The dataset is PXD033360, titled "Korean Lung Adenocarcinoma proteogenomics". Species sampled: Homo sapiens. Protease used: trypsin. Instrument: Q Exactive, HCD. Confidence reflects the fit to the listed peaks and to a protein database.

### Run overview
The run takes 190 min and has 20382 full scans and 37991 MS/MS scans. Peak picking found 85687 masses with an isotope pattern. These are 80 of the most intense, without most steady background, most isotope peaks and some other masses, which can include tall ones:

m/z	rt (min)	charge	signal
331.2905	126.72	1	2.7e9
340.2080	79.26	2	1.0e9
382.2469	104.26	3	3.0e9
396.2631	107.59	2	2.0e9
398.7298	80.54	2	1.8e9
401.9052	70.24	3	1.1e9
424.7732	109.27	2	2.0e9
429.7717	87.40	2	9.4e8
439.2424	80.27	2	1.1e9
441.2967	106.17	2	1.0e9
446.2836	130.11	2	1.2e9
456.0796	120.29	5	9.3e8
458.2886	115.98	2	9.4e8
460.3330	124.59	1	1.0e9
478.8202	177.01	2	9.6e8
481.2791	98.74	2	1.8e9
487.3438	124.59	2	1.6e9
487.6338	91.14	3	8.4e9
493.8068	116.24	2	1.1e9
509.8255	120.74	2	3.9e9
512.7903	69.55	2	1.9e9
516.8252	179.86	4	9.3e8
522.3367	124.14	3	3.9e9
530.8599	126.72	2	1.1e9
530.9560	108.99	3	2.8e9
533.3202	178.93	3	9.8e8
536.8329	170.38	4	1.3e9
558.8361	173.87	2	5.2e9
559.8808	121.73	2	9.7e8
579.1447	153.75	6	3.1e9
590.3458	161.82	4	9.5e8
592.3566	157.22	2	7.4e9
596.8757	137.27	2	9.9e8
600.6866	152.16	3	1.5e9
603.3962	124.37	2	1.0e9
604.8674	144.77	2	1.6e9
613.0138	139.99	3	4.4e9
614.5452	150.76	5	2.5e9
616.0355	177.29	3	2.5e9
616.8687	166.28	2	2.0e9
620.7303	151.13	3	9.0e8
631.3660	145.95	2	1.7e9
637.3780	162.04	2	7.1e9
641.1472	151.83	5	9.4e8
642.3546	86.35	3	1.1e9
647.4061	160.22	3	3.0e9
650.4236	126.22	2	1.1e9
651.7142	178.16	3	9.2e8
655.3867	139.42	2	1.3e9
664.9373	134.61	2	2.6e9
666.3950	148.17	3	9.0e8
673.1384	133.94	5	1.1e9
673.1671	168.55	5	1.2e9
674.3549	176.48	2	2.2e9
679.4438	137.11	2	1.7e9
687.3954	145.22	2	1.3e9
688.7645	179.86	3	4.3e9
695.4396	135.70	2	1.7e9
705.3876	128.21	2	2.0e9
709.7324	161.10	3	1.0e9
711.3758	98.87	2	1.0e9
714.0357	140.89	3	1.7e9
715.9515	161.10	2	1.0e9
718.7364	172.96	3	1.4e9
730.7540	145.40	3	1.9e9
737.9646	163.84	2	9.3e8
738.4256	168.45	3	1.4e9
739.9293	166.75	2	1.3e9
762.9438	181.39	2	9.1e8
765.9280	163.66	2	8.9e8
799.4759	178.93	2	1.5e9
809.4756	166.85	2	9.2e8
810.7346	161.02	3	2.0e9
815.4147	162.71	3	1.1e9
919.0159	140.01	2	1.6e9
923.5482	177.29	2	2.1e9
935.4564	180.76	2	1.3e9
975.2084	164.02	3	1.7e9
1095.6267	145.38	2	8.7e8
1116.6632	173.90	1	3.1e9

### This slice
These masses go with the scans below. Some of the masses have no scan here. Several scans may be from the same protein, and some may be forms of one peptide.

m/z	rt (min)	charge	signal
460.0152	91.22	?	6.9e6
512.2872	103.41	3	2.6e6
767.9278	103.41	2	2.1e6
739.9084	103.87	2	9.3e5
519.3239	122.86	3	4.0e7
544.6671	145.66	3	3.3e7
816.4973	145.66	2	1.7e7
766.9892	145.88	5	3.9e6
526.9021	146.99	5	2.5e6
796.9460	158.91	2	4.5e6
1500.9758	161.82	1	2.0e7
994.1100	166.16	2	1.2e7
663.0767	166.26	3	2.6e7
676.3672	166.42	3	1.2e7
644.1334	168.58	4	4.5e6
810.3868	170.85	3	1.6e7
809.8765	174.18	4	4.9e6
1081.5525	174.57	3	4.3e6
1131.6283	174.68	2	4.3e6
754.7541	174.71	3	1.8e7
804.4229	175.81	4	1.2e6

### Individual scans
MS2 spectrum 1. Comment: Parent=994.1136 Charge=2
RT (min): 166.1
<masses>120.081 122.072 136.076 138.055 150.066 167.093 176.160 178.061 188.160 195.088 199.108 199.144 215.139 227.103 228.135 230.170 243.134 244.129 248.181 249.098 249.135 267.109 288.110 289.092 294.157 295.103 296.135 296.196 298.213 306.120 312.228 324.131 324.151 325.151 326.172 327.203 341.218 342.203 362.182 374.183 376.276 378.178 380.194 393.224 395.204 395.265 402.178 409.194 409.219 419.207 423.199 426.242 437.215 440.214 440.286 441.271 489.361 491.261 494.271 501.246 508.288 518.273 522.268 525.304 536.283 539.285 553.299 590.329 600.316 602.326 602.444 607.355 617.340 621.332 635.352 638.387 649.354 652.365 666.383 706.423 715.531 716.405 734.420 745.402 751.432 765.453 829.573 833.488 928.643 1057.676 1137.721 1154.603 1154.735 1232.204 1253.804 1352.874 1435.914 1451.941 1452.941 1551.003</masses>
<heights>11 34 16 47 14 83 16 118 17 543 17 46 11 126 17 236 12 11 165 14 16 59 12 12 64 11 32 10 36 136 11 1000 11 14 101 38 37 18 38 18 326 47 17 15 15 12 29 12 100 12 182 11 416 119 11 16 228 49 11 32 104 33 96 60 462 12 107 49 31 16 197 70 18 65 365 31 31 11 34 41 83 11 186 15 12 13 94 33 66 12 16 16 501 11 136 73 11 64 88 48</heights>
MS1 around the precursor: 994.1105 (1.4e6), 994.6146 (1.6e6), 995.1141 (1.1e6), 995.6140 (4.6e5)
Putative IDs:
#1 GHEIVVVVPEVNLLLK[+229.1629] (99%)
From: UDP-glucuronosyltransferase 1A6 (UGT1A6, P19224)
Identified fragments: 376.276 is y1 +K[+229.1629]; 489.361 is y2 +L; 602.444 is y3 +L; 715.531 is y4 +L; 829.573 is y5 +N; 928.643 is y6 +V; 1057.676 is y7 +E; 1154.735 is y8 +P; 1253.804 is y9 +V; 1352.874 is y10 +V; 1451.941 is y11 +V; 1551.003 is y12 +V; 195.088 is b2 +GH; 324.131 is b3 +E; 437.215 is b4 +I; 536.283 is b5 +V; 635.352 is b6 +V; 734.420 is b7 +V; 833.488 is b8 +V; 306.120 is b3-H2O; 419.207 is b4-H2O; 518.273 is b5-H2O; 617.340 is b6-H2O; 716.405 is b7-H2O; 167.093 is a2; 296.135 is a3; 409.219 is a4; 508.288 is a5; 607.355 is a6; 706.423 is a7; 199.108 is int(PE-CO); 199.144 is int(VV); 215.139 is int(EI-CO); 227.103 is int(PE); 228.135 is int(NL); 243.134 is int(EI); 249.098 is int(HE-H2O); 267.109 is int(HE); 296.196 is int(VVP); 298.213 is int(VVV); 312.228 is int(IVV); 326.172 is int(VPE); 327.203 is int(VNL); 341.218 is int(NLL); 342.203 is int(EIV); 362.182 is int(HEI-H2O); 380.194 is int(HEI); 395.265 is int(VVVP); 440.214 is int(PEVN); 440.286 is int(VNLL); 441.271 is int(EIVV); 553.299 is int(PEVNL); 666.383 is int(PEVNLL); 230.170 is whole tag; 1452.941 is y11 isotope

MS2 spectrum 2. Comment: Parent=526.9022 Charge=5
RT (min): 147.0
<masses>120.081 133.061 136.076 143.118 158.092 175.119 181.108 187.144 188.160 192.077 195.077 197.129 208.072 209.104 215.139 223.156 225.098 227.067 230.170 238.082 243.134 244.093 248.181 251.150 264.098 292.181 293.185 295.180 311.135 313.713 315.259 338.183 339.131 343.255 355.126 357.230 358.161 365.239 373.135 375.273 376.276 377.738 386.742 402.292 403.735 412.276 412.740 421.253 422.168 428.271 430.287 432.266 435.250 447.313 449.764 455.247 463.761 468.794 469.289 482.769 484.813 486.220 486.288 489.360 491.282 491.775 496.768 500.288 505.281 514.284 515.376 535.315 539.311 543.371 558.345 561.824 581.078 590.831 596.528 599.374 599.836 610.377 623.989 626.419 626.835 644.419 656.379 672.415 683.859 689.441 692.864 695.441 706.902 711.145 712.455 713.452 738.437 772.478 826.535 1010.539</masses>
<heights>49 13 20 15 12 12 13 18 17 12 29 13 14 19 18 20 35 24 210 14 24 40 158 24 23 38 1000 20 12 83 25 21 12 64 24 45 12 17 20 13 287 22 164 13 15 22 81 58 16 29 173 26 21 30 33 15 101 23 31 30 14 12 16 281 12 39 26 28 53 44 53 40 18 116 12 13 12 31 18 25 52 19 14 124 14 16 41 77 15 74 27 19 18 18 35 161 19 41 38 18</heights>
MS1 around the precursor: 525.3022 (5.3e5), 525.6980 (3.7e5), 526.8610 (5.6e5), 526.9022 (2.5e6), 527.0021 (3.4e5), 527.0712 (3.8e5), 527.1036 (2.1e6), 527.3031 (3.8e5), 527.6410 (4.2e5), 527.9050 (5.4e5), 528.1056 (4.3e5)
Putative IDs: not identified

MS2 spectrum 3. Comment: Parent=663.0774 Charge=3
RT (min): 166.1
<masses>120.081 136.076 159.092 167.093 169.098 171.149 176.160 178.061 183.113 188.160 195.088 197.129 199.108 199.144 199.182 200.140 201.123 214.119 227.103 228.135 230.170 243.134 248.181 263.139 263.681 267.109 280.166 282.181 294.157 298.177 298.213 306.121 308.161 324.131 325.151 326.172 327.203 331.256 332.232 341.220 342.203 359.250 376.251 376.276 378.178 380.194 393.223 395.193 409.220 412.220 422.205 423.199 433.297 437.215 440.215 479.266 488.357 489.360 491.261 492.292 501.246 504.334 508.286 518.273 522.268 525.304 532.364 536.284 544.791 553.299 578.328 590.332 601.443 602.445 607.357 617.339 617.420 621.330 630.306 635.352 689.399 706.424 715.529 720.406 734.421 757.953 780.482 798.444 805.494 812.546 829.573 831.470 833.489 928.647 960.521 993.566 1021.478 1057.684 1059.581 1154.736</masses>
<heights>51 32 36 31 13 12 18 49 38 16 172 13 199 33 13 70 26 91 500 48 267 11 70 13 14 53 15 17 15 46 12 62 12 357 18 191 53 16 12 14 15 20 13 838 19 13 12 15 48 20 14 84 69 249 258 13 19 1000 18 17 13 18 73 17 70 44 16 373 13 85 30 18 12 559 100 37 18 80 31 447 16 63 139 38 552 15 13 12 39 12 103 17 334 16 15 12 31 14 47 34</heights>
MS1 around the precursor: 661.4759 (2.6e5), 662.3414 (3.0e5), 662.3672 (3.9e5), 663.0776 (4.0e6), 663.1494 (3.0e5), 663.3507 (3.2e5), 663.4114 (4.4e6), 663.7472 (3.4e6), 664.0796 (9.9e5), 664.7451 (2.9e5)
The same neutral mass as scan 1, at another charge and at about the same time. Shared peaks include that scan's y1, y2, y3, y4, y5, y6, y7 and y8.
Putative IDs:
#1 GHEIVVVVPEVNLLLK[+229.1629] (99%)
From: UDP-glucuronosyltransferase 1A6 (UGT1A6, P19224)
Identified fragments: 376.276 is y1 +K[+229.1629]; 489.360 is y2 +L; 602.445 is y3 +L; 715.529 is y4 +L; 829.573 is y5 +N; 928.647 is y6 +V; 1057.684 is y7 +E; 1154.736 is y8 +P; 195.088 is b2 +GH; 324.131 is b3 +E; 437.215 is b4 +I; 536.284 is b5 +V; 635.352 is b6 +V; 734.421 is b7 +V; 833.489 is b8 +V; 1059.581 is b10 +PE; 359.250 is y1-NH3; 812.546 is y5-NH3; 306.121 is b3-H2O; 518.273 is b5-H2O; 617.339 is b6-H2O; 167.093 is a2; 409.220 is a4; 508.286 is a5; 607.357 is a6; 706.424 is a7; 805.494 is a8; 171.149 is int(VV-CO); 197.129 is int(VP); 199.108 is int(PE-CO); 199.144 is int(VV); 200.140 is int(NL-CO); 214.119 is int(VN); 227.103 is int(PE); 228.135 is int(NL); 243.134 is int(EI); 267.109 is int(HE); 298.213 is int(VVV); 308.161 is int(VPE-H2O); 326.172 is int(VPE); 327.203 is int(VNL); 341.220 is int(NLL); 342.203 is int(EIV); 380.194 is int(HEI); 440.215 is int(PEVN); 553.299 is int(PEVNL); 230.170 is whole tag

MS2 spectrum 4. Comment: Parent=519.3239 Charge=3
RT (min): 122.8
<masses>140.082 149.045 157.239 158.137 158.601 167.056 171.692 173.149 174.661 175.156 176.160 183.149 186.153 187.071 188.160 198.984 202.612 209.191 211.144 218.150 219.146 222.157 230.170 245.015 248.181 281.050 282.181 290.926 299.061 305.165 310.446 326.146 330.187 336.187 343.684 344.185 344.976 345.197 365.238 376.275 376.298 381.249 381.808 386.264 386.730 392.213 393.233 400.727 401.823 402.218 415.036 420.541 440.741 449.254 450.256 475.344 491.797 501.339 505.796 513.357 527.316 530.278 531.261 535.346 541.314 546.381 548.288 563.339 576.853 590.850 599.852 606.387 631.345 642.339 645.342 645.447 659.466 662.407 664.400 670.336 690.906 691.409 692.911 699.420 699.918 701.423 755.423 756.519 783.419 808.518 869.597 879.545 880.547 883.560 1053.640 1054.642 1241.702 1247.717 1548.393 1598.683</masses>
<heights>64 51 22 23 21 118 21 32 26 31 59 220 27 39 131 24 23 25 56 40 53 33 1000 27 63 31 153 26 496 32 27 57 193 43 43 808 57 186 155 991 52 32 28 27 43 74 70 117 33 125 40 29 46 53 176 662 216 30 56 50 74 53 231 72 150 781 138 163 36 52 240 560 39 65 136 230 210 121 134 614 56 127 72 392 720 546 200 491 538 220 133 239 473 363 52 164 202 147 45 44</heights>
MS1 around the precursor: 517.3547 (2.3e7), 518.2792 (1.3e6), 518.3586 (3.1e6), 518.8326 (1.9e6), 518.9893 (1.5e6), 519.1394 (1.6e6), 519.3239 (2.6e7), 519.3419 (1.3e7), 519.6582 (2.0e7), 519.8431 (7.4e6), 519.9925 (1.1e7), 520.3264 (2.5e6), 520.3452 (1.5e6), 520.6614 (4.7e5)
Putative IDs:
#1 [+229.1629]-DGERLPLAVK[+229.1629] (99%)
From: Coatomer subunit beta' (COPB2, P35606)
Identified fragments: 376.275 is y1 +K[+229.1629]; 475.344 is y2 +V; 546.381 is y3 +A; 659.466 is y4 +L; 756.519 is y5 +P; 869.597 is y6 +L; 513.357 is y7++ +R; 606.387 is y9++ +GE; 345.197 is b1 +[+229.1629]-D; 402.218 is b2 +G; 531.261 is b3 +E; 344.185 is b4++ +R; 400.727 is b5++ +L; 449.254 is b6++ +P; 505.796 is b7++ +L; 541.314 is b8++ +A; 590.850 is b9++ +V; 670.336 is b4-NH3; 783.419 is b5-NH3; 392.213 is b5-NH3++; 440.741 is b6-NH3++; 183.149 is int(LP-CO); 187.071 is int(GE); 211.144 is int(LP); 282.181 is int(PLA); 381.249 is int(PLAV); 230.170 is whole tag

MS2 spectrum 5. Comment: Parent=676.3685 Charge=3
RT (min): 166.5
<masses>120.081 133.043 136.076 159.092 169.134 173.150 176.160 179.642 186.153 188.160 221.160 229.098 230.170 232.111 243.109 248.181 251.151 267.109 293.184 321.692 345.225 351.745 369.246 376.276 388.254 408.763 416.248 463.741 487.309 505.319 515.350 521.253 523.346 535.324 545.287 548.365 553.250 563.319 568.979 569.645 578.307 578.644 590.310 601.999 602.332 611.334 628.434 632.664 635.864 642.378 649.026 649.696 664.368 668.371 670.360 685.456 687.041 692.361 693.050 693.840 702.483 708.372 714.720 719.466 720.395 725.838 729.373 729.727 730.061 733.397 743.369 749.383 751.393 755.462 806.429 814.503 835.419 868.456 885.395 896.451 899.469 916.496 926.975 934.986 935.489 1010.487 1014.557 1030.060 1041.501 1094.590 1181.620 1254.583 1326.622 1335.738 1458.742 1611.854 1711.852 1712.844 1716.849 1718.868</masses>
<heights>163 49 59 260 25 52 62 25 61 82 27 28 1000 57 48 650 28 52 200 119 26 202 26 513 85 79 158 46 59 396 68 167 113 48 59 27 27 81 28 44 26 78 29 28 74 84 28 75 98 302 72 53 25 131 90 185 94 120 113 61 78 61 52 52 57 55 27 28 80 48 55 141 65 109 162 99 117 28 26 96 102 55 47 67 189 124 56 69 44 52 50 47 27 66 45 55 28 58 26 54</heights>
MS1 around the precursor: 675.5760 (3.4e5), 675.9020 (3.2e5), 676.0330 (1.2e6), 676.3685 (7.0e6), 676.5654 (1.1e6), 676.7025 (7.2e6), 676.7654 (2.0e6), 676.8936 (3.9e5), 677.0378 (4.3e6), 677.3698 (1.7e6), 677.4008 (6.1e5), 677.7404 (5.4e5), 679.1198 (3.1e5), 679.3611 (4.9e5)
Putative IDs:
#1 [+229.1629]-WFEGFNWEGLRK[+229.1629] (99%)
From: cGMP-dependent protein kinase 1 (PRKG1, Q13976)
Identified fragments: 376.276 is y1 +K[+229.1629]; 702.483 is y4 +GLR; 351.745 is y4++; 1335.738 is y9; 668.371 is y9++; 1611.854 is y11 +FE; 806.429 is y11++; 416.248 is b1 +[+229.1629]-W; 563.319 is b2 +F; 692.361 is b3 +E; 749.383 is b4 +G; 896.451 is b5 +F; 1010.487 is b6 +N; 515.350 is y2-NH3; 628.434 is y3-NH3; 685.456 is y4-NH3; 814.503 is y5-NH3; 388.254 is a1; 535.324 is a2; 664.368 is a3; 868.456 is a5; 670.360 is parent-H2O+++; 120.081 is Imm-F; 159.092 is Imm-W; 230.170 is whole tag

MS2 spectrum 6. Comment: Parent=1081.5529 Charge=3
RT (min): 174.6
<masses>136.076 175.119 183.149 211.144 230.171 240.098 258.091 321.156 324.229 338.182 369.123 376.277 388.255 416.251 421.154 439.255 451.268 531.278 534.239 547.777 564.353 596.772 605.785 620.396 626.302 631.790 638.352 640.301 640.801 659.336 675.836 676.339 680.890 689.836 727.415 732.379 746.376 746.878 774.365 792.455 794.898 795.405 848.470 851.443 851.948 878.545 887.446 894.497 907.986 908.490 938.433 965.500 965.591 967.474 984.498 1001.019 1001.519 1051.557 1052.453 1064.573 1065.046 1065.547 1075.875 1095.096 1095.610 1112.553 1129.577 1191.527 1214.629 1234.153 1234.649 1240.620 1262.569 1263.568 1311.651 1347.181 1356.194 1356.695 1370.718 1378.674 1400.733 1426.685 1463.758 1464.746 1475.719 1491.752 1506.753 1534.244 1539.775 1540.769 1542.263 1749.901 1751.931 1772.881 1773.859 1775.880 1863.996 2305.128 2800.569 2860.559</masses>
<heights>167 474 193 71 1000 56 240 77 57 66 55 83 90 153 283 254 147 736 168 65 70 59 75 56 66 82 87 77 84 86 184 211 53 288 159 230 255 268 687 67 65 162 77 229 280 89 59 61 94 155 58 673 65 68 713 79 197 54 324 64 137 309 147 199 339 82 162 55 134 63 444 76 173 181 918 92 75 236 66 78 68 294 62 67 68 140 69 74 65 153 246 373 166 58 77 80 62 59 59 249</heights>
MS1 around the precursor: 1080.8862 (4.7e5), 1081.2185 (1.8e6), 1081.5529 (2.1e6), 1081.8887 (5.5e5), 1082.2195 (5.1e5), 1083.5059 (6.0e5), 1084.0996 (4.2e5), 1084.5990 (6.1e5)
Putative IDs:
#1 [+229.1629]-WDQDYDRAVLPLLDAQQPC[+57.0215]YLLYR with an M+2 precursor (99%)
From: Twinfilin-2 (TWF2, Q6IBS0)
Identified fragments: 175.119 is y1 +R; 338.182 is y2 +Y; 451.268 is y3 +L; 564.353 is y4 +L; 727.415 is y5 +Y; 887.446 is y6 +C[+57.0215]; 984.498 is y7 +P; 1112.553 is y8 +Q; 1240.620 is y9 +Q; 1311.651 is y10 +A; 1426.685 is y11 +D; 1539.775 is y12 +L; 1749.901 is y14 +PL; 1095.096 is y18++; 1234.153 is y20++ +YD; 416.251 is b1 +[+229.1629]-W; 531.278 is b2 +D; 659.336 is b3 +Q; 774.365 is b4 +D; 1052.453 is b6 +YD; 640.301 is b8++ +RA; 1378.674 is b9 +V; 689.836 is b9++; 1491.752 is b10 +L; 746.376 is b10++; 794.898 is b11++ +P; 851.443 is b12++ +L; 907.986 is b13++ +L; 965.500 is b14++ +D; 1001.019 is b15++ +A; 1065.046 is b16++ +Q; 321.156 is y2-NH3; 967.474 is y7-NH3; 1347.181 is y22-NH3++; 1191.527 is b7-NH3; 1262.569 is b8-NH3; 631.790 is b8-NH3++; 388.255 is a1; 1463.758 is a10; 183.149 is int(LP-CO); 211.144 is int(LP); 258.091 is int(PC[+57.0215]); 324.229 is int(LPL); 421.154 is int(PC[+57.0215]Y); 439.255 is int(PLLD); 534.239 is int(PC[+57.0215]YL); 638.352 is int(PLLDAQ); 136.076 is Imm-Y; 230.171 is whole tag; 640.801 is b8++ isotope; 746.878 is b10++ isotope; 795.405 is b11++ isotope; 851.948 is b12++ isotope; 908.490 is b13++ isotope; 1001.519 is b15++ isotope; 1065.547 is b16++ isotope; 1234.649 is y20++ isotope; 1263.568 is b8-NH3 isotope; 1540.769 is y12 isotope

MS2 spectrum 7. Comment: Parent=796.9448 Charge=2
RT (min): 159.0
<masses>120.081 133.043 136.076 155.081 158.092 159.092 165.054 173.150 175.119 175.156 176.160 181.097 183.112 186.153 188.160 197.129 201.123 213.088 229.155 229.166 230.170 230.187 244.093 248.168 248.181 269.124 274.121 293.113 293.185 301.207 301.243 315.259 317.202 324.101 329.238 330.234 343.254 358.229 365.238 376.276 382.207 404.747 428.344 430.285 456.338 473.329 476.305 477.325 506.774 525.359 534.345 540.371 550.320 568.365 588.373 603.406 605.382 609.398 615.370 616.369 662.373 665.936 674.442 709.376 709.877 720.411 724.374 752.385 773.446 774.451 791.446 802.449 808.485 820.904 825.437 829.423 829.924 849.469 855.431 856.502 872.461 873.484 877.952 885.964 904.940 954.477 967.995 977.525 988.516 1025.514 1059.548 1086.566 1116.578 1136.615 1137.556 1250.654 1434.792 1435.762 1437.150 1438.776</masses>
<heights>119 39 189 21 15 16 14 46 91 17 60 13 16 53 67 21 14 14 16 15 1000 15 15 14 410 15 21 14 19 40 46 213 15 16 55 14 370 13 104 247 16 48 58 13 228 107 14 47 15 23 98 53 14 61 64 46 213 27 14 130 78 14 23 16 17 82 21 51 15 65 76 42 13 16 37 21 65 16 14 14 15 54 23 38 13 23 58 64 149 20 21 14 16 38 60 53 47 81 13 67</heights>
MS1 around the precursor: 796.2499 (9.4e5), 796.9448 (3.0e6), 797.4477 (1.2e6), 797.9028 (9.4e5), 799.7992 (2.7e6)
Putative IDs:
#1 [+229.1629]-LLC[+57.0215]WADAGTK[+229.1629] (99%)
From: Nidogen-2 (NID2, Q14112)
Identified fragments: 376.276 is y1 +K[+229.1629]; 477.325 is y2 +T; 534.345 is y3 +G; 605.382 is y4 +A; 720.411 is y5 +D; 791.446 is y6 +A; 977.525 is y7 +W; 1137.556 is y8 +C[+57.0215]; 343.254 is b1 +[+229.1629]-L; 456.338 is b2 +L; 616.369 is b3 +C[+57.0215]; 802.449 is b4 +W; 873.484 is b5 +A; 988.516 is b6 +D; 1059.548 is b7 +A; 1116.578 is b8 +G; 315.259 is a1; 428.344 is a2; 588.373 is a3; 774.451 is a4; 244.093 is int(DAG); 133.043 is Imm-C(cam); 159.092 is Imm-W; 230.170 is whole tag

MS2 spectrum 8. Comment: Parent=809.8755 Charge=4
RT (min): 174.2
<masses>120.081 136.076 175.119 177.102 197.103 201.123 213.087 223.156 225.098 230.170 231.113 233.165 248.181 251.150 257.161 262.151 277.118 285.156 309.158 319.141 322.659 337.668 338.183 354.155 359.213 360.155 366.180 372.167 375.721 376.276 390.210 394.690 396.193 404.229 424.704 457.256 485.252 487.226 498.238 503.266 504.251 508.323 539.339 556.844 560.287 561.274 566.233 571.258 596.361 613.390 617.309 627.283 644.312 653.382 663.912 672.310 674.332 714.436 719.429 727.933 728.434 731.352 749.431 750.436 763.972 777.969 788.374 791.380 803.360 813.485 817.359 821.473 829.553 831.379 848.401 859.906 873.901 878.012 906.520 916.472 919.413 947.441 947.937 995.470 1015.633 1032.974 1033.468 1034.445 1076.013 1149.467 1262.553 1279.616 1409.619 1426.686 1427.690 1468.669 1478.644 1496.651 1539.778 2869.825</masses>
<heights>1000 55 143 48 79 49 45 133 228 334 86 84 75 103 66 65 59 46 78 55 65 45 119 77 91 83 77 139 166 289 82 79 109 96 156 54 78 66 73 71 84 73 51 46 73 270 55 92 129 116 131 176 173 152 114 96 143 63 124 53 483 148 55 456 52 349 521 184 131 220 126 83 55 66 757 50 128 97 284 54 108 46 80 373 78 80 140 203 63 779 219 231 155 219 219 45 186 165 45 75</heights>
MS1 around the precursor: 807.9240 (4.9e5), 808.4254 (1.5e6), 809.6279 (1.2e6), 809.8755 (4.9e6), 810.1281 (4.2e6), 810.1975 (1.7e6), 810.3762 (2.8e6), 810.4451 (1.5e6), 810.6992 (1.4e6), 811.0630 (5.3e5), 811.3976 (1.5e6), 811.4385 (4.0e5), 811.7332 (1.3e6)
Putative IDs:
#1 [+229.1629]-EGSGGGGGMDDIFSHIFGGGLFGFM[+15.9949]GNQSR (99%)
From: DnaJ homolog subfamily A member 2 (DNAJA2, O60884)
Identified fragments: 175.119 is y1 +R; 262.151 is y2 +S; 390.210 is y3 +Q; 504.251 is y4 +N; 561.274 is y5 +G; 672.310 is y13++; 359.213 is b1 +[+229.1629]-E; 503.266 is b3 +GS; 560.287 is b4 +G; 617.309 is b5 +G; 674.332 is b6 +G; 731.352 is b7 +G; 788.374 is b8 +G; 919.413 is b9 +M; 1034.445 is b10 +D; 1149.467 is b11 +D; 1262.553 is b12 +I; 1409.619 is b13 +F; 1496.651 is b14 +S; 817.359 is b15++ +H; 873.901 is b16++ +I; 947.441 is b17++ +F; 1032.974 is b20++ +GGG; 487.226 is y4-NH3; 644.312 is y6-CH4SO; 791.380 is y7-CH4SO; 848.401 is y8-CH4SO; 995.470 is y9-CH4SO; 1279.616 is y13-CH4SO; 1426.686 is y14-CH4SO; 1539.778 is y15-CH4SO; 485.252 is b3-H2O; 1478.644 is b14-H2O; 285.156 is int(GGGL); 319.141 is int(FGGG); 338.183 is int(SHI); 354.155 is int(FSH-H2O); 372.167 is int(FSH); 120.081 is Imm-F; 230.170 is whole tag; 947.937 is b17++ isotope; 1033.468 is b20++ isotope; 1427.690 is y14-CH4SO isotope

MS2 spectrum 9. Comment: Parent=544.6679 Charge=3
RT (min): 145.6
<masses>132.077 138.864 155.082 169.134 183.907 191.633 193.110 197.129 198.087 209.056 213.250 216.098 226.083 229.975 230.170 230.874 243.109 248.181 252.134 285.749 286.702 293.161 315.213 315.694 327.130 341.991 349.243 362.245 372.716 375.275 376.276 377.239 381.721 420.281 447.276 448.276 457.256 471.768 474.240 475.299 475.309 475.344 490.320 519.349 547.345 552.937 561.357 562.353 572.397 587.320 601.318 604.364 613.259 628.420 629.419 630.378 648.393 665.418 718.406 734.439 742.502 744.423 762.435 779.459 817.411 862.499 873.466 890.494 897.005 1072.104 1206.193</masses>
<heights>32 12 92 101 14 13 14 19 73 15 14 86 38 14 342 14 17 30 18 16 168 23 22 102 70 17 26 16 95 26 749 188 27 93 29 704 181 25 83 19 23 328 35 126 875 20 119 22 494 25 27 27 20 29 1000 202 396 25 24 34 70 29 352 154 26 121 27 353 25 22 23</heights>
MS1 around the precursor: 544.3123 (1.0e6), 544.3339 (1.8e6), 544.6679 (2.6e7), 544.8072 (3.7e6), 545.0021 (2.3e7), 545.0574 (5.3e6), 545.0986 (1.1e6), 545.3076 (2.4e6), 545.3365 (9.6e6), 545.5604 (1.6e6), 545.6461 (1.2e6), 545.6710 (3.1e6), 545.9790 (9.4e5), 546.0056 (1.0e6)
Putative IDs:
#1 [+229.1629]-FAVTNQIGPVK[+229.1629] (99%)
From: Nidogen-2 (NID2, Q14112)
Identified fragments: 376.276 is y1 +K[+229.1629]; 475.344 is y2 +V; 572.397 is y3 +P; 286.702 is y3++; 629.419 is y4 +G; 315.213 is y4++; 742.502 is y5 +I; 377.239 is b1 +[+229.1629]-F; 448.276 is b2 +A; 547.345 is b3 +V; 648.393 is b4 +T; 762.435 is b5 +N; 890.494 is b6 +Q; 630.378 is b4-H2O; 744.423 is b5-H2O; 873.466 is b6-NH3; 349.243 is a1; 420.281 is a2; 519.349 is a3; 734.439 is a5; 862.499 is a6; 155.082 is int(GP); 169.134 is int(PV-CO); 197.129 is int(PV); 198.087 is int(TN-H2O); 216.098 is int(TN); 243.109 is int(NQ); 230.170 is whole tag

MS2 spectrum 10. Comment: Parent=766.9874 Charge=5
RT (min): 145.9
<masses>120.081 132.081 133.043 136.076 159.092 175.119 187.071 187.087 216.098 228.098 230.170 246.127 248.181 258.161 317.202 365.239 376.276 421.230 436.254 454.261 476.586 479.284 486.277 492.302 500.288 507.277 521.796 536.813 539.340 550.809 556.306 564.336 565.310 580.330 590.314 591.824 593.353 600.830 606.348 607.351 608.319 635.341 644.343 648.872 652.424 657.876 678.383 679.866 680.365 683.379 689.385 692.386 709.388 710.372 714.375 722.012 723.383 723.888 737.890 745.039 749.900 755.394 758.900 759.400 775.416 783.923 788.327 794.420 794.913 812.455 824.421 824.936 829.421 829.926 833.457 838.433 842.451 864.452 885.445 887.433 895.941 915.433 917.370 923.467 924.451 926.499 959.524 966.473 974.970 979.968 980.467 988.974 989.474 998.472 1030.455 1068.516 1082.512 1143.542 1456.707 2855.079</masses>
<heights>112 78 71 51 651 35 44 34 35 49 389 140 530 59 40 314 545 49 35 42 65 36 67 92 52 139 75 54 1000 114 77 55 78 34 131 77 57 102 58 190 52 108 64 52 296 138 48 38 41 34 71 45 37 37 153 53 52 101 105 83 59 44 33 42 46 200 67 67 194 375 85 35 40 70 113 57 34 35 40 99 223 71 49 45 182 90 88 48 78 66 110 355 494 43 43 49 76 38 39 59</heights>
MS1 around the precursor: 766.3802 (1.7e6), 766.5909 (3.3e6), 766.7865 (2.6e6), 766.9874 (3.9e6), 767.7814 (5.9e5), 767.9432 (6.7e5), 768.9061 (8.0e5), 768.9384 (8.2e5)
Putative IDs:
#1 [+229.1629]-RSTAPSAAASASASAAASSPAGGGAEALELLEHC[+57.0215]GVC[+57.0215]R with an M+3 precursor (90%)
From: Transcription intermediary factor 1-beta (TRIM28, Q13263)
Identified fragments: 175.119 is y1 +R; 246.127 is y4++ +GVC[+57.0215]; 788.327 is y6 +HC[+57.0215]; 917.370 is y7 +E; 1030.455 is y8 +L; 1143.542 is y9 +L; 1456.707 is y12 +ALE; 998.472 is y19++; 486.277 is b8++; 521.796 is b9++ +A; 565.310 is b10++ +S; 600.830 is b11++ +A; 644.343 is b12++ +S; 679.866 is b13++ +A; 723.383 is b14++ +S; 758.900 is b15++ +A; 794.420 is b16++ +A; 989.474 is y19-H2O++; 812.455 is b6-NH3; 556.306 is b10-H2O++; 591.824 is b11-H2O++; 635.341 is b12-H2O++; 714.375 is b14-H2O++; 749.900 is b15-H2O++; 864.452 is b18-H2O++; 133.043 is Imm-C(cam); 230.170 is whole tag; 680.365 is b13++ isotope; 723.888 is b14++ isotope; 759.400 is b15++ isotope

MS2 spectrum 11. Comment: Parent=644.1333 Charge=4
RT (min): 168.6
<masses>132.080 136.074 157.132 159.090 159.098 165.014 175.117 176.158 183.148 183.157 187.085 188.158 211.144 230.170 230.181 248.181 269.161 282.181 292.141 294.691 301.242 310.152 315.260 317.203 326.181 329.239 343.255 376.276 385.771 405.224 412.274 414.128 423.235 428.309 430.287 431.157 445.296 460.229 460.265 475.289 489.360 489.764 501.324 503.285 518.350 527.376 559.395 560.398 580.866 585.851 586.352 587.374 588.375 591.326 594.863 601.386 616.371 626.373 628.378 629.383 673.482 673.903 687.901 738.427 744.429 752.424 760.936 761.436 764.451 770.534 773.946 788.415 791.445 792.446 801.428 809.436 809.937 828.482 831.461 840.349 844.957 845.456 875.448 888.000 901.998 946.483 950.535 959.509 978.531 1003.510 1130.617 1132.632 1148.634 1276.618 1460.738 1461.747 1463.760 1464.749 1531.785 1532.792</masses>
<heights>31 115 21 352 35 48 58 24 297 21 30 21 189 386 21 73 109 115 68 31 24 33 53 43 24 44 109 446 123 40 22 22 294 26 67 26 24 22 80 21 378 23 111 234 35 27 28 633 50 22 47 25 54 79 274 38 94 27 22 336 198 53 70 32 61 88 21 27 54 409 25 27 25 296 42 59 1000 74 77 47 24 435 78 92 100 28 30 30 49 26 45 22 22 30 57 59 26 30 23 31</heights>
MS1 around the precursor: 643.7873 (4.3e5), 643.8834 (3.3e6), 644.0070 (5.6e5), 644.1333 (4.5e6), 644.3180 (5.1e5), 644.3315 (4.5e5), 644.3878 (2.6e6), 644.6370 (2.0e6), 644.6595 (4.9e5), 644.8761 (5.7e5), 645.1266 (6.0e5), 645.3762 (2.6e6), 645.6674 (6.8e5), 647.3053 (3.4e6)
Putative IDs:
#1 [+229.1629]-LC[+57.0215]IQSK[+229.1629]WEDAIPLALK[+229.1629] with an M+1 precursor (99%)
From: Leukotriene A-4 hydrolase (LTA4H, P09960)
Identified fragments: 376.276 is y1 +K[+229.1629]; 489.360 is y2 +L; 560.398 is y3 +A; 673.482 is y4 +L; 770.534 is y5 +P; 385.771 is y5++; 343.255 is b1 +[+229.1629]-L; 503.285 is b2 +C[+57.0215]; 616.371 is b3 +I; 744.429 is b4 +Q; 831.461 is b5 +S; 594.863 is b6++ +K[+229.1629]; 687.901 is b7++ +W; 752.424 is b8++ +E; 809.937 is b9++ +D; 845.456 is b10++ +A; 901.998 is b11++ +I; 586.352 is b6-NH3++; 801.428 is b9-NH3++; 315.260 is a1; 475.289 is a2; 588.375 is a3; 183.148 is int(IP-CO); 211.144 is int(IP); 282.181 is int(AIP); 431.157 is int(WED); 445.296 is int(SK[+229.1629]); 788.415 is int(K[+229.1629]WED); 159.090 is Imm-W; 230.170 is whole tag

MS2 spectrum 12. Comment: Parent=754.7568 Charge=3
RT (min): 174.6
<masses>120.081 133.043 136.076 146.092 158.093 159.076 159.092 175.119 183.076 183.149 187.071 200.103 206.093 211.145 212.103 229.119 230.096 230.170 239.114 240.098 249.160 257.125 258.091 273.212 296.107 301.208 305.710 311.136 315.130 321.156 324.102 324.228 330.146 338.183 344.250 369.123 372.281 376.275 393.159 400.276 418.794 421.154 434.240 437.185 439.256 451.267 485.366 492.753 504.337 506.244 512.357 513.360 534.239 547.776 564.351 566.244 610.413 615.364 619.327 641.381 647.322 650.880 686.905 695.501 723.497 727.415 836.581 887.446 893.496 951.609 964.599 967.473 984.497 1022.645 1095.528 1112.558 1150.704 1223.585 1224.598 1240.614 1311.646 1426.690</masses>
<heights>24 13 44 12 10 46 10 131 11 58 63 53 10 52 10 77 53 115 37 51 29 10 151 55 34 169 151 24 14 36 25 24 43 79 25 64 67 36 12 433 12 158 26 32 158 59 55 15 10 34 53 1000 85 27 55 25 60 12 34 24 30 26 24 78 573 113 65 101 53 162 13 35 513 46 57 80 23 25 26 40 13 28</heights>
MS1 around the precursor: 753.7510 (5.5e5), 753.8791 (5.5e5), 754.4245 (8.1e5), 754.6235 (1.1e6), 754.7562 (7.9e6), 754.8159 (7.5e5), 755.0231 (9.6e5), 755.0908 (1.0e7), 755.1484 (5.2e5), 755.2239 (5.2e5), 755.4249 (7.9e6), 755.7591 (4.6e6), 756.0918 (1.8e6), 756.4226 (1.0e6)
Putative IDs:
#1 [+229.1629]-AVLPLLDAQQPC[+57.0215]YLLYR (99%)
From: Twinfilin-2 (TWF2, Q6IBS0)
Identified fragments: 175.119 is y1 +R; 338.183 is y2 +Y; 451.267 is y3 +L; 564.351 is y4 +L; 727.415 is y5 +Y; 887.446 is y6 +C[+57.0215]; 984.497 is y7 +P; 492.753 is y7++; 1112.558 is y8 +Q; 1240.614 is y9 +Q; 1311.646 is y10 +A; 1426.690 is y11 +D; 301.208 is b1 +[+229.1629]-A; 400.276 is b2 +V; 513.360 is b3 +L; 610.413 is b4 +P; 723.497 is b5 +L; 836.581 is b6 +L; 951.609 is b7 +D; 1022.645 is b8 +A; 1150.704 is b9 +Q; 158.093 is y1-NH3; 321.156 is y2-NH3; 434.240 is y3-NH3; 967.473 is y7-NH3; 1095.528 is y8-NH3; 1223.585 is y9-NH3; 273.212 is a1; 372.281 is a2; 485.366 is a3; 695.501 is a5; 159.076 is int(DA-CO); 183.149 is int(LP-CO); 187.071 is int(DA); 200.103 is int(AQ); 211.145 is int(LP); 229.119 is int(LD); 230.096 is int(PC[+57.0215]-CO); 257.125 is int(QQ); 258.091 is int(PC[+57.0215]); 296.107 is int(C[+57.0215]Y-CO); 315.130 is int(DAQ); 324.102 is int(C[+57.0215]Y); 324.228 is int(LPL); 421.154 is int(PC[+57.0215]Y); 437.185 is int(C[+57.0215]YL); 439.256 is int(PLLD); 534.239 is int(PC[+57.0215]YL); 647.322 is int(PC[+57.0215]YLL); 133.043 is Imm-C(cam); 136.076 is Imm-Y; 230.170 is whole tag; 1224.598 is y9-NH3 isotope

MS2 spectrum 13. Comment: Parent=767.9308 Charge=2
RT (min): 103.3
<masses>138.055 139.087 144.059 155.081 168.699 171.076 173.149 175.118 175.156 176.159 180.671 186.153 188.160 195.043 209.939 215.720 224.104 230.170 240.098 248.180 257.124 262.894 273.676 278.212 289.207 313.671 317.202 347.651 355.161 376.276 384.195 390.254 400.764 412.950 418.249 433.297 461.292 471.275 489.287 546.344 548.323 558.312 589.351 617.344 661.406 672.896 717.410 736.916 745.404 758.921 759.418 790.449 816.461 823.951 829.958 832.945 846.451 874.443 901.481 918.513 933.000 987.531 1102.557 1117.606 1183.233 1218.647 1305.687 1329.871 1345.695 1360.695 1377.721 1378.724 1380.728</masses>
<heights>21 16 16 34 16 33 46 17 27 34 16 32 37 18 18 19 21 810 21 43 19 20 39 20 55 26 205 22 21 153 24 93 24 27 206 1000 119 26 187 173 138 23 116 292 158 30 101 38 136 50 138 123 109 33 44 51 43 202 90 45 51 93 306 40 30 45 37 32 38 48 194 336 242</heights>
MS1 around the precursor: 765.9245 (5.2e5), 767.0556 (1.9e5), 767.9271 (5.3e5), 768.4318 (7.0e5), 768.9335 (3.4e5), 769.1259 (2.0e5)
Putative IDs:
#1 [+229.1629]-STAQQELDGK[+229.1629] (99%)
From: Coatomer subunit beta' (COPB2, P35606)
Identified fragments: 376.276 is y1 +K[+229.1629]; 433.297 is y2 +G; 548.323 is y3 +D; 661.406 is y4 +L; 790.449 is y5 +E; 918.513 is y6 +Q; 1117.606 is y8 +AQ; 1218.647 is y9 +T; 317.202 is b1 +[+229.1629]-S; 418.249 is b2 +T; 489.287 is b3 +A; 617.344 is b4 +Q; 745.404 is b5 +Q; 874.443 is b6 +E; 987.531 is b7 +L; 1102.557 is b8 +D; 901.481 is y6-NH3; 471.275 is b3-H2O; 289.207 is a1; 390.254 is a2; 461.292 is a3; 589.351 is a4; 717.410 is a5; 846.451 is a6; 758.921 is parent-H2O++; 759.418 is parent-NH3++; 257.124 is int(QQ); 230.170 is whole tag

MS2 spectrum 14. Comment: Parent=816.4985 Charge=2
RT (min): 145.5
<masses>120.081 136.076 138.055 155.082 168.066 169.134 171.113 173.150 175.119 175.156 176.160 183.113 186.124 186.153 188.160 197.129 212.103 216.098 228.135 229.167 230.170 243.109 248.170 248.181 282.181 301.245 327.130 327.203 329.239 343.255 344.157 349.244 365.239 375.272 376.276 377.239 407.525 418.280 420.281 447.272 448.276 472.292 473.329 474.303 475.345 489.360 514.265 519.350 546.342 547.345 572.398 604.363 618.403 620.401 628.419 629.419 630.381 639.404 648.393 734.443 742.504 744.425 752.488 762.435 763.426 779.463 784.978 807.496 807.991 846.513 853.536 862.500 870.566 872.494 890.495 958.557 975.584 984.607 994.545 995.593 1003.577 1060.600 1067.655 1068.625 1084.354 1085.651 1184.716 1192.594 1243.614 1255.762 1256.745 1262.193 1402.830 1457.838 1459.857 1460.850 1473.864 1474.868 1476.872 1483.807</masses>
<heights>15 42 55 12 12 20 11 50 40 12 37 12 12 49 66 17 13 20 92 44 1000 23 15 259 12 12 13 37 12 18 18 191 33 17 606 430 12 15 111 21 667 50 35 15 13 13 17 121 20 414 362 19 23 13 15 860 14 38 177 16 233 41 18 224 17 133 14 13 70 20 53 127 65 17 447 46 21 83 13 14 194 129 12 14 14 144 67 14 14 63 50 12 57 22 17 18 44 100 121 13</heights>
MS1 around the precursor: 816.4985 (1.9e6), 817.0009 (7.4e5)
The same neutral mass as scan 9, at another charge and at about the same time. Recurring here: scan 9's b4, b5, b6, y1, y2, y3, y4 and y5.
Putative IDs:
#1 [+229.1629]-FAVTNQIGPVK[+229.1629] (99%)
From: Nidogen-2 (NID2, Q14112)
Identified fragments: 376.276 is y1 +K[+229.1629]; 475.345 is y2 +V; 572.398 is y3 +P; 629.419 is y4 +G; 742.504 is y5 +I; 870.566 is y6 +Q; 984.607 is y7 +N; 1085.651 is y8 +T; 1184.716 is y9 +V; 1255.762 is y10 +A; 377.239 is b1 +[+229.1629]-F; 448.276 is b2 +A; 547.345 is b3 +V; 648.393 is b4 +T; 762.435 is b5 +N; 890.495 is b6 +Q; 1003.577 is b7 +I; 1060.600 is b8 +G; 853.536 is y6-NH3; 1068.625 is y8-NH3; 630.381 is b4-H2O; 744.425 is b5-H2O; 349.244 is a1; 420.281 is a2; 519.350 is a3; 620.401 is a4; 734.443 is a5; 862.500 is a6; 975.584 is a7; 807.496 is parent-H2O++; 807.991 is parent-NH3++; 155.082 is int(GP); 169.134 is int(PV-CO); 171.113 is int(AV); 197.129 is int(PV); 216.098 is int(TN); 243.109 is int(NQ); 344.157 is int(TNQ); 120.081 is Imm-F; 230.170 is whole tag

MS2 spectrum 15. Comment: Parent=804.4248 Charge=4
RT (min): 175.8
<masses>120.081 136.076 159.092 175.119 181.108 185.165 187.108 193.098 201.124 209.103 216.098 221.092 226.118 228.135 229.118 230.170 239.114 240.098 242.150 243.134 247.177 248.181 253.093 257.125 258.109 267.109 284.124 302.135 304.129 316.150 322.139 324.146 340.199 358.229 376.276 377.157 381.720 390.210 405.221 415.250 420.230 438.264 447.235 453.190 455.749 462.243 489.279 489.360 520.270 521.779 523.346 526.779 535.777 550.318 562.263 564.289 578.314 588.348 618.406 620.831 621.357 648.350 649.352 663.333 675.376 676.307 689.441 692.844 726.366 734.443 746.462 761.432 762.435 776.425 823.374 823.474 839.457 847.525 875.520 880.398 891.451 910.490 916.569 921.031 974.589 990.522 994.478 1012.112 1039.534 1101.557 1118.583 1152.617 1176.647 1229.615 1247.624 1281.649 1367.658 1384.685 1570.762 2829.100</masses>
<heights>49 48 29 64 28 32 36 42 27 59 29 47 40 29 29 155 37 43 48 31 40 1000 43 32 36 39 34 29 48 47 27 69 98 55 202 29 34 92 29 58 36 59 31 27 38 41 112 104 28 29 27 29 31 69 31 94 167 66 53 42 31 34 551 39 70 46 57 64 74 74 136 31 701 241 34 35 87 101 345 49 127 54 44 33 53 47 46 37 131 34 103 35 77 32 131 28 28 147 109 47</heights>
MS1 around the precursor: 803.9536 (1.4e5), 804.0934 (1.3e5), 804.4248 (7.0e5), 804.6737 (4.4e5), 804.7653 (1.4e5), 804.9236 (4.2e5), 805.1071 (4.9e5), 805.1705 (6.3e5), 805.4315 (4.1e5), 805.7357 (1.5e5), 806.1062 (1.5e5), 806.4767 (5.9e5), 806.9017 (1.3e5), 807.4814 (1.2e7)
Putative IDs:
#1 [+229.1629]-QGYALLVSDLQQVWHEQVDTSVVSQR (99%)
From: Non-homologous end-joining factor 1 (NHEJ1, Q9H9Q4)
Identified fragments: 175.119 is y1 +R; 390.210 is y3 +SQ; 489.279 is y4 +V; 588.348 is y5 +V; 675.376 is y6 +S; 776.425 is y7 +T; 891.451 is y8 +D; 990.522 is y9 +V; 1118.583 is y10 +Q; 1247.624 is y11 +E; 1384.685 is y12 +H; 692.844 is y12++; 1570.762 is y13 +W; 358.229 is b1 +[+229.1629]-Q; 415.250 is b2 +G; 578.314 is b3 +Y; 649.352 is b4 +A; 762.435 is b5 +L; 875.520 is b6 +L; 974.589 is b7 +V; 1176.647 is b9 +SD; 1101.557 is y10-NH3; 1229.615 is y11-H2O; 1367.658 is y12-NH3; 550.318 is a3; 621.357 is a4; 734.443 is a5; 847.525 is a6; 187.108 is int(VS); 193.098 is int(GY-CO); 201.124 is int(DL-CO); 216.098 is int(SQ); 221.092 is int(GY); 228.135 is int(QV); 229.118 is int(DL); 239.114 is int(HE-CO); 240.098 is int(EQ-H2O); 242.150 is int(LQ); 257.125 is int(QQ); 258.109 is int(EQ); 267.109 is int(HE); 284.124 is int(VSD-H2O); 302.135 is int(VSD); 316.150 is int(SDL); 324.146 is int(WH); 453.190 is int(WHE); 136.076 is Imm-Y; 159.092 is Imm-W; 230.170 is whole tag

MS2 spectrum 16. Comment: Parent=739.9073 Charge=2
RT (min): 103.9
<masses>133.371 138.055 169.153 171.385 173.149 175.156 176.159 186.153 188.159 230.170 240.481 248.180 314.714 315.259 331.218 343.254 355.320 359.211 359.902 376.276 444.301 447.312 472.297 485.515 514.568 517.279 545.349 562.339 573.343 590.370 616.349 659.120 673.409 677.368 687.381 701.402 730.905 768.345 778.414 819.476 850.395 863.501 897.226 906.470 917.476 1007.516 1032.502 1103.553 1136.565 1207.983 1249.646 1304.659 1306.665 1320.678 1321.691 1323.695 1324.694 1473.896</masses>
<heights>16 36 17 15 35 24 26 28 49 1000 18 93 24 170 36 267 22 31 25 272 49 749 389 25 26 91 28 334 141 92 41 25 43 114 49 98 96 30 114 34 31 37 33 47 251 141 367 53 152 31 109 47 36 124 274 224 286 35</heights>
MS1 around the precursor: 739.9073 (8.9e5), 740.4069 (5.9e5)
Putative IDs:
#1 [+229.1629]-LETQTDDAK[+229.1629] (99%)
From: WD repeat-containing protein 35 (WDR35, Q9P2L0)
Identified fragments: 376.276 is y1 +K[+229.1629]; 447.312 is y2 +A; 562.339 is y3 +D; 677.368 is y4 +D; 778.414 is y5 +T; 906.470 is y6 +Q; 1007.516 is y7 +T; 1136.565 is y8 +E; 343.254 is b1 +[+229.1629]-L; 472.297 is b2 +E; 573.343 is b3 +T; 701.402 is b4 +Q; 917.476 is b6 +TD; 1032.502 is b7 +D; 315.259 is a1; 444.301 is a2; 545.349 is a3; 673.409 is a4; 730.905 is parent-H2O++; 230.170 is whole tag

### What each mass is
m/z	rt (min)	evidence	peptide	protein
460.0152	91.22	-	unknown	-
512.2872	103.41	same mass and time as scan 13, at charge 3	[+229.1629]-STAQQELDGK[+229.1629]	COPB2
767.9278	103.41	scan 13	[+229.1629]-STAQQELDGK[+229.1629]	COPB2
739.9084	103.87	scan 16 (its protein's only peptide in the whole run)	[+229.1629]-LETQTDDAK[+229.1629]	WDR35 (rests on one peptide)
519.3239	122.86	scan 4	[+229.1629]-DGERLPLAVK[+229.1629]	COPB2
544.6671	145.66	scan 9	[+229.1629]-FAVTNQIGPVK[+229.1629]	NID2
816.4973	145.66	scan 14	[+229.1629]-FAVTNQIGPVK[+229.1629]	NID2
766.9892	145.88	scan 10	[+229.1629]-RSTAPSAAASASASAAASSPAGGGAEALELLEHC[+57.0215]GVC[+57.0215]R with an M+3 precursor	TRIM28
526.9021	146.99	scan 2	unknown	-
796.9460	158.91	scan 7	[+229.1629]-LLC[+57.0215]WADAGTK[+229.1629]	NID2
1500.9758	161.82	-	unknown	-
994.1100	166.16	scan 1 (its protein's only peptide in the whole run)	GHEIVVVVPEVNLLLK[+229.1629]	UGT1A6 (rests on one peptide)
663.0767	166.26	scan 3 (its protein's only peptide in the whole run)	GHEIVVVVPEVNLLLK[+229.1629]	UGT1A6 (rests on one peptide)
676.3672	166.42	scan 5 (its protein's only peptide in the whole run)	[+229.1629]-WFEGFNWEGLRK[+229.1629]	PRKG1 (rests on one peptide)
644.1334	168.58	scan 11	[+229.1629]-LC[+57.0215]IQSK[+229.1629]WEDAIPLALK[+229.1629] with an M+1 precursor	LTA4H
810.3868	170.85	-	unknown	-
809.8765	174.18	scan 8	[+229.1629]-EGSGGGGGMDDIFSHIFGGGLFGFM[+15.9949]GNQSR	DNAJA2
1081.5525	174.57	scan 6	[+229.1629]-WDQDYDRAVLPLLDAQQPC[+57.0215]YLLYR with an M+2 precursor	TWF2
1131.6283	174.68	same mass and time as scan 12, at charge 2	[+229.1629]-AVLPLLDAQQPC[+57.0215]YLLYR	TWF2
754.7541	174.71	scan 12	[+229.1629]-AVLPLLDAQQPC[+57.0215]YLLYR	TWF2
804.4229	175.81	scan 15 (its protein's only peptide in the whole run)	[+229.1629]-QGYALLVSDLQQVWHEQVDTSVVSQR	NHEJ1 (rests on one peptide)

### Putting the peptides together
- Scans 4 and 13: 2 peptides of Coatomer subunit beta' (COPB2, P35606). These scans cover residues 337-346 and 847-856 of its 906 residues.
- Scans 6 and 12: 2 peptides of Twinfilin-2 (TWF2, Q6IBS0). These scans cover residues 49-72 of its 349 residues.
- Scans 7, 9 and 14: 2 peptides of Nidogen-2 (NID2, Q14112). These scans cover residues 742-752 and 1287-1296 of its 1375 residues.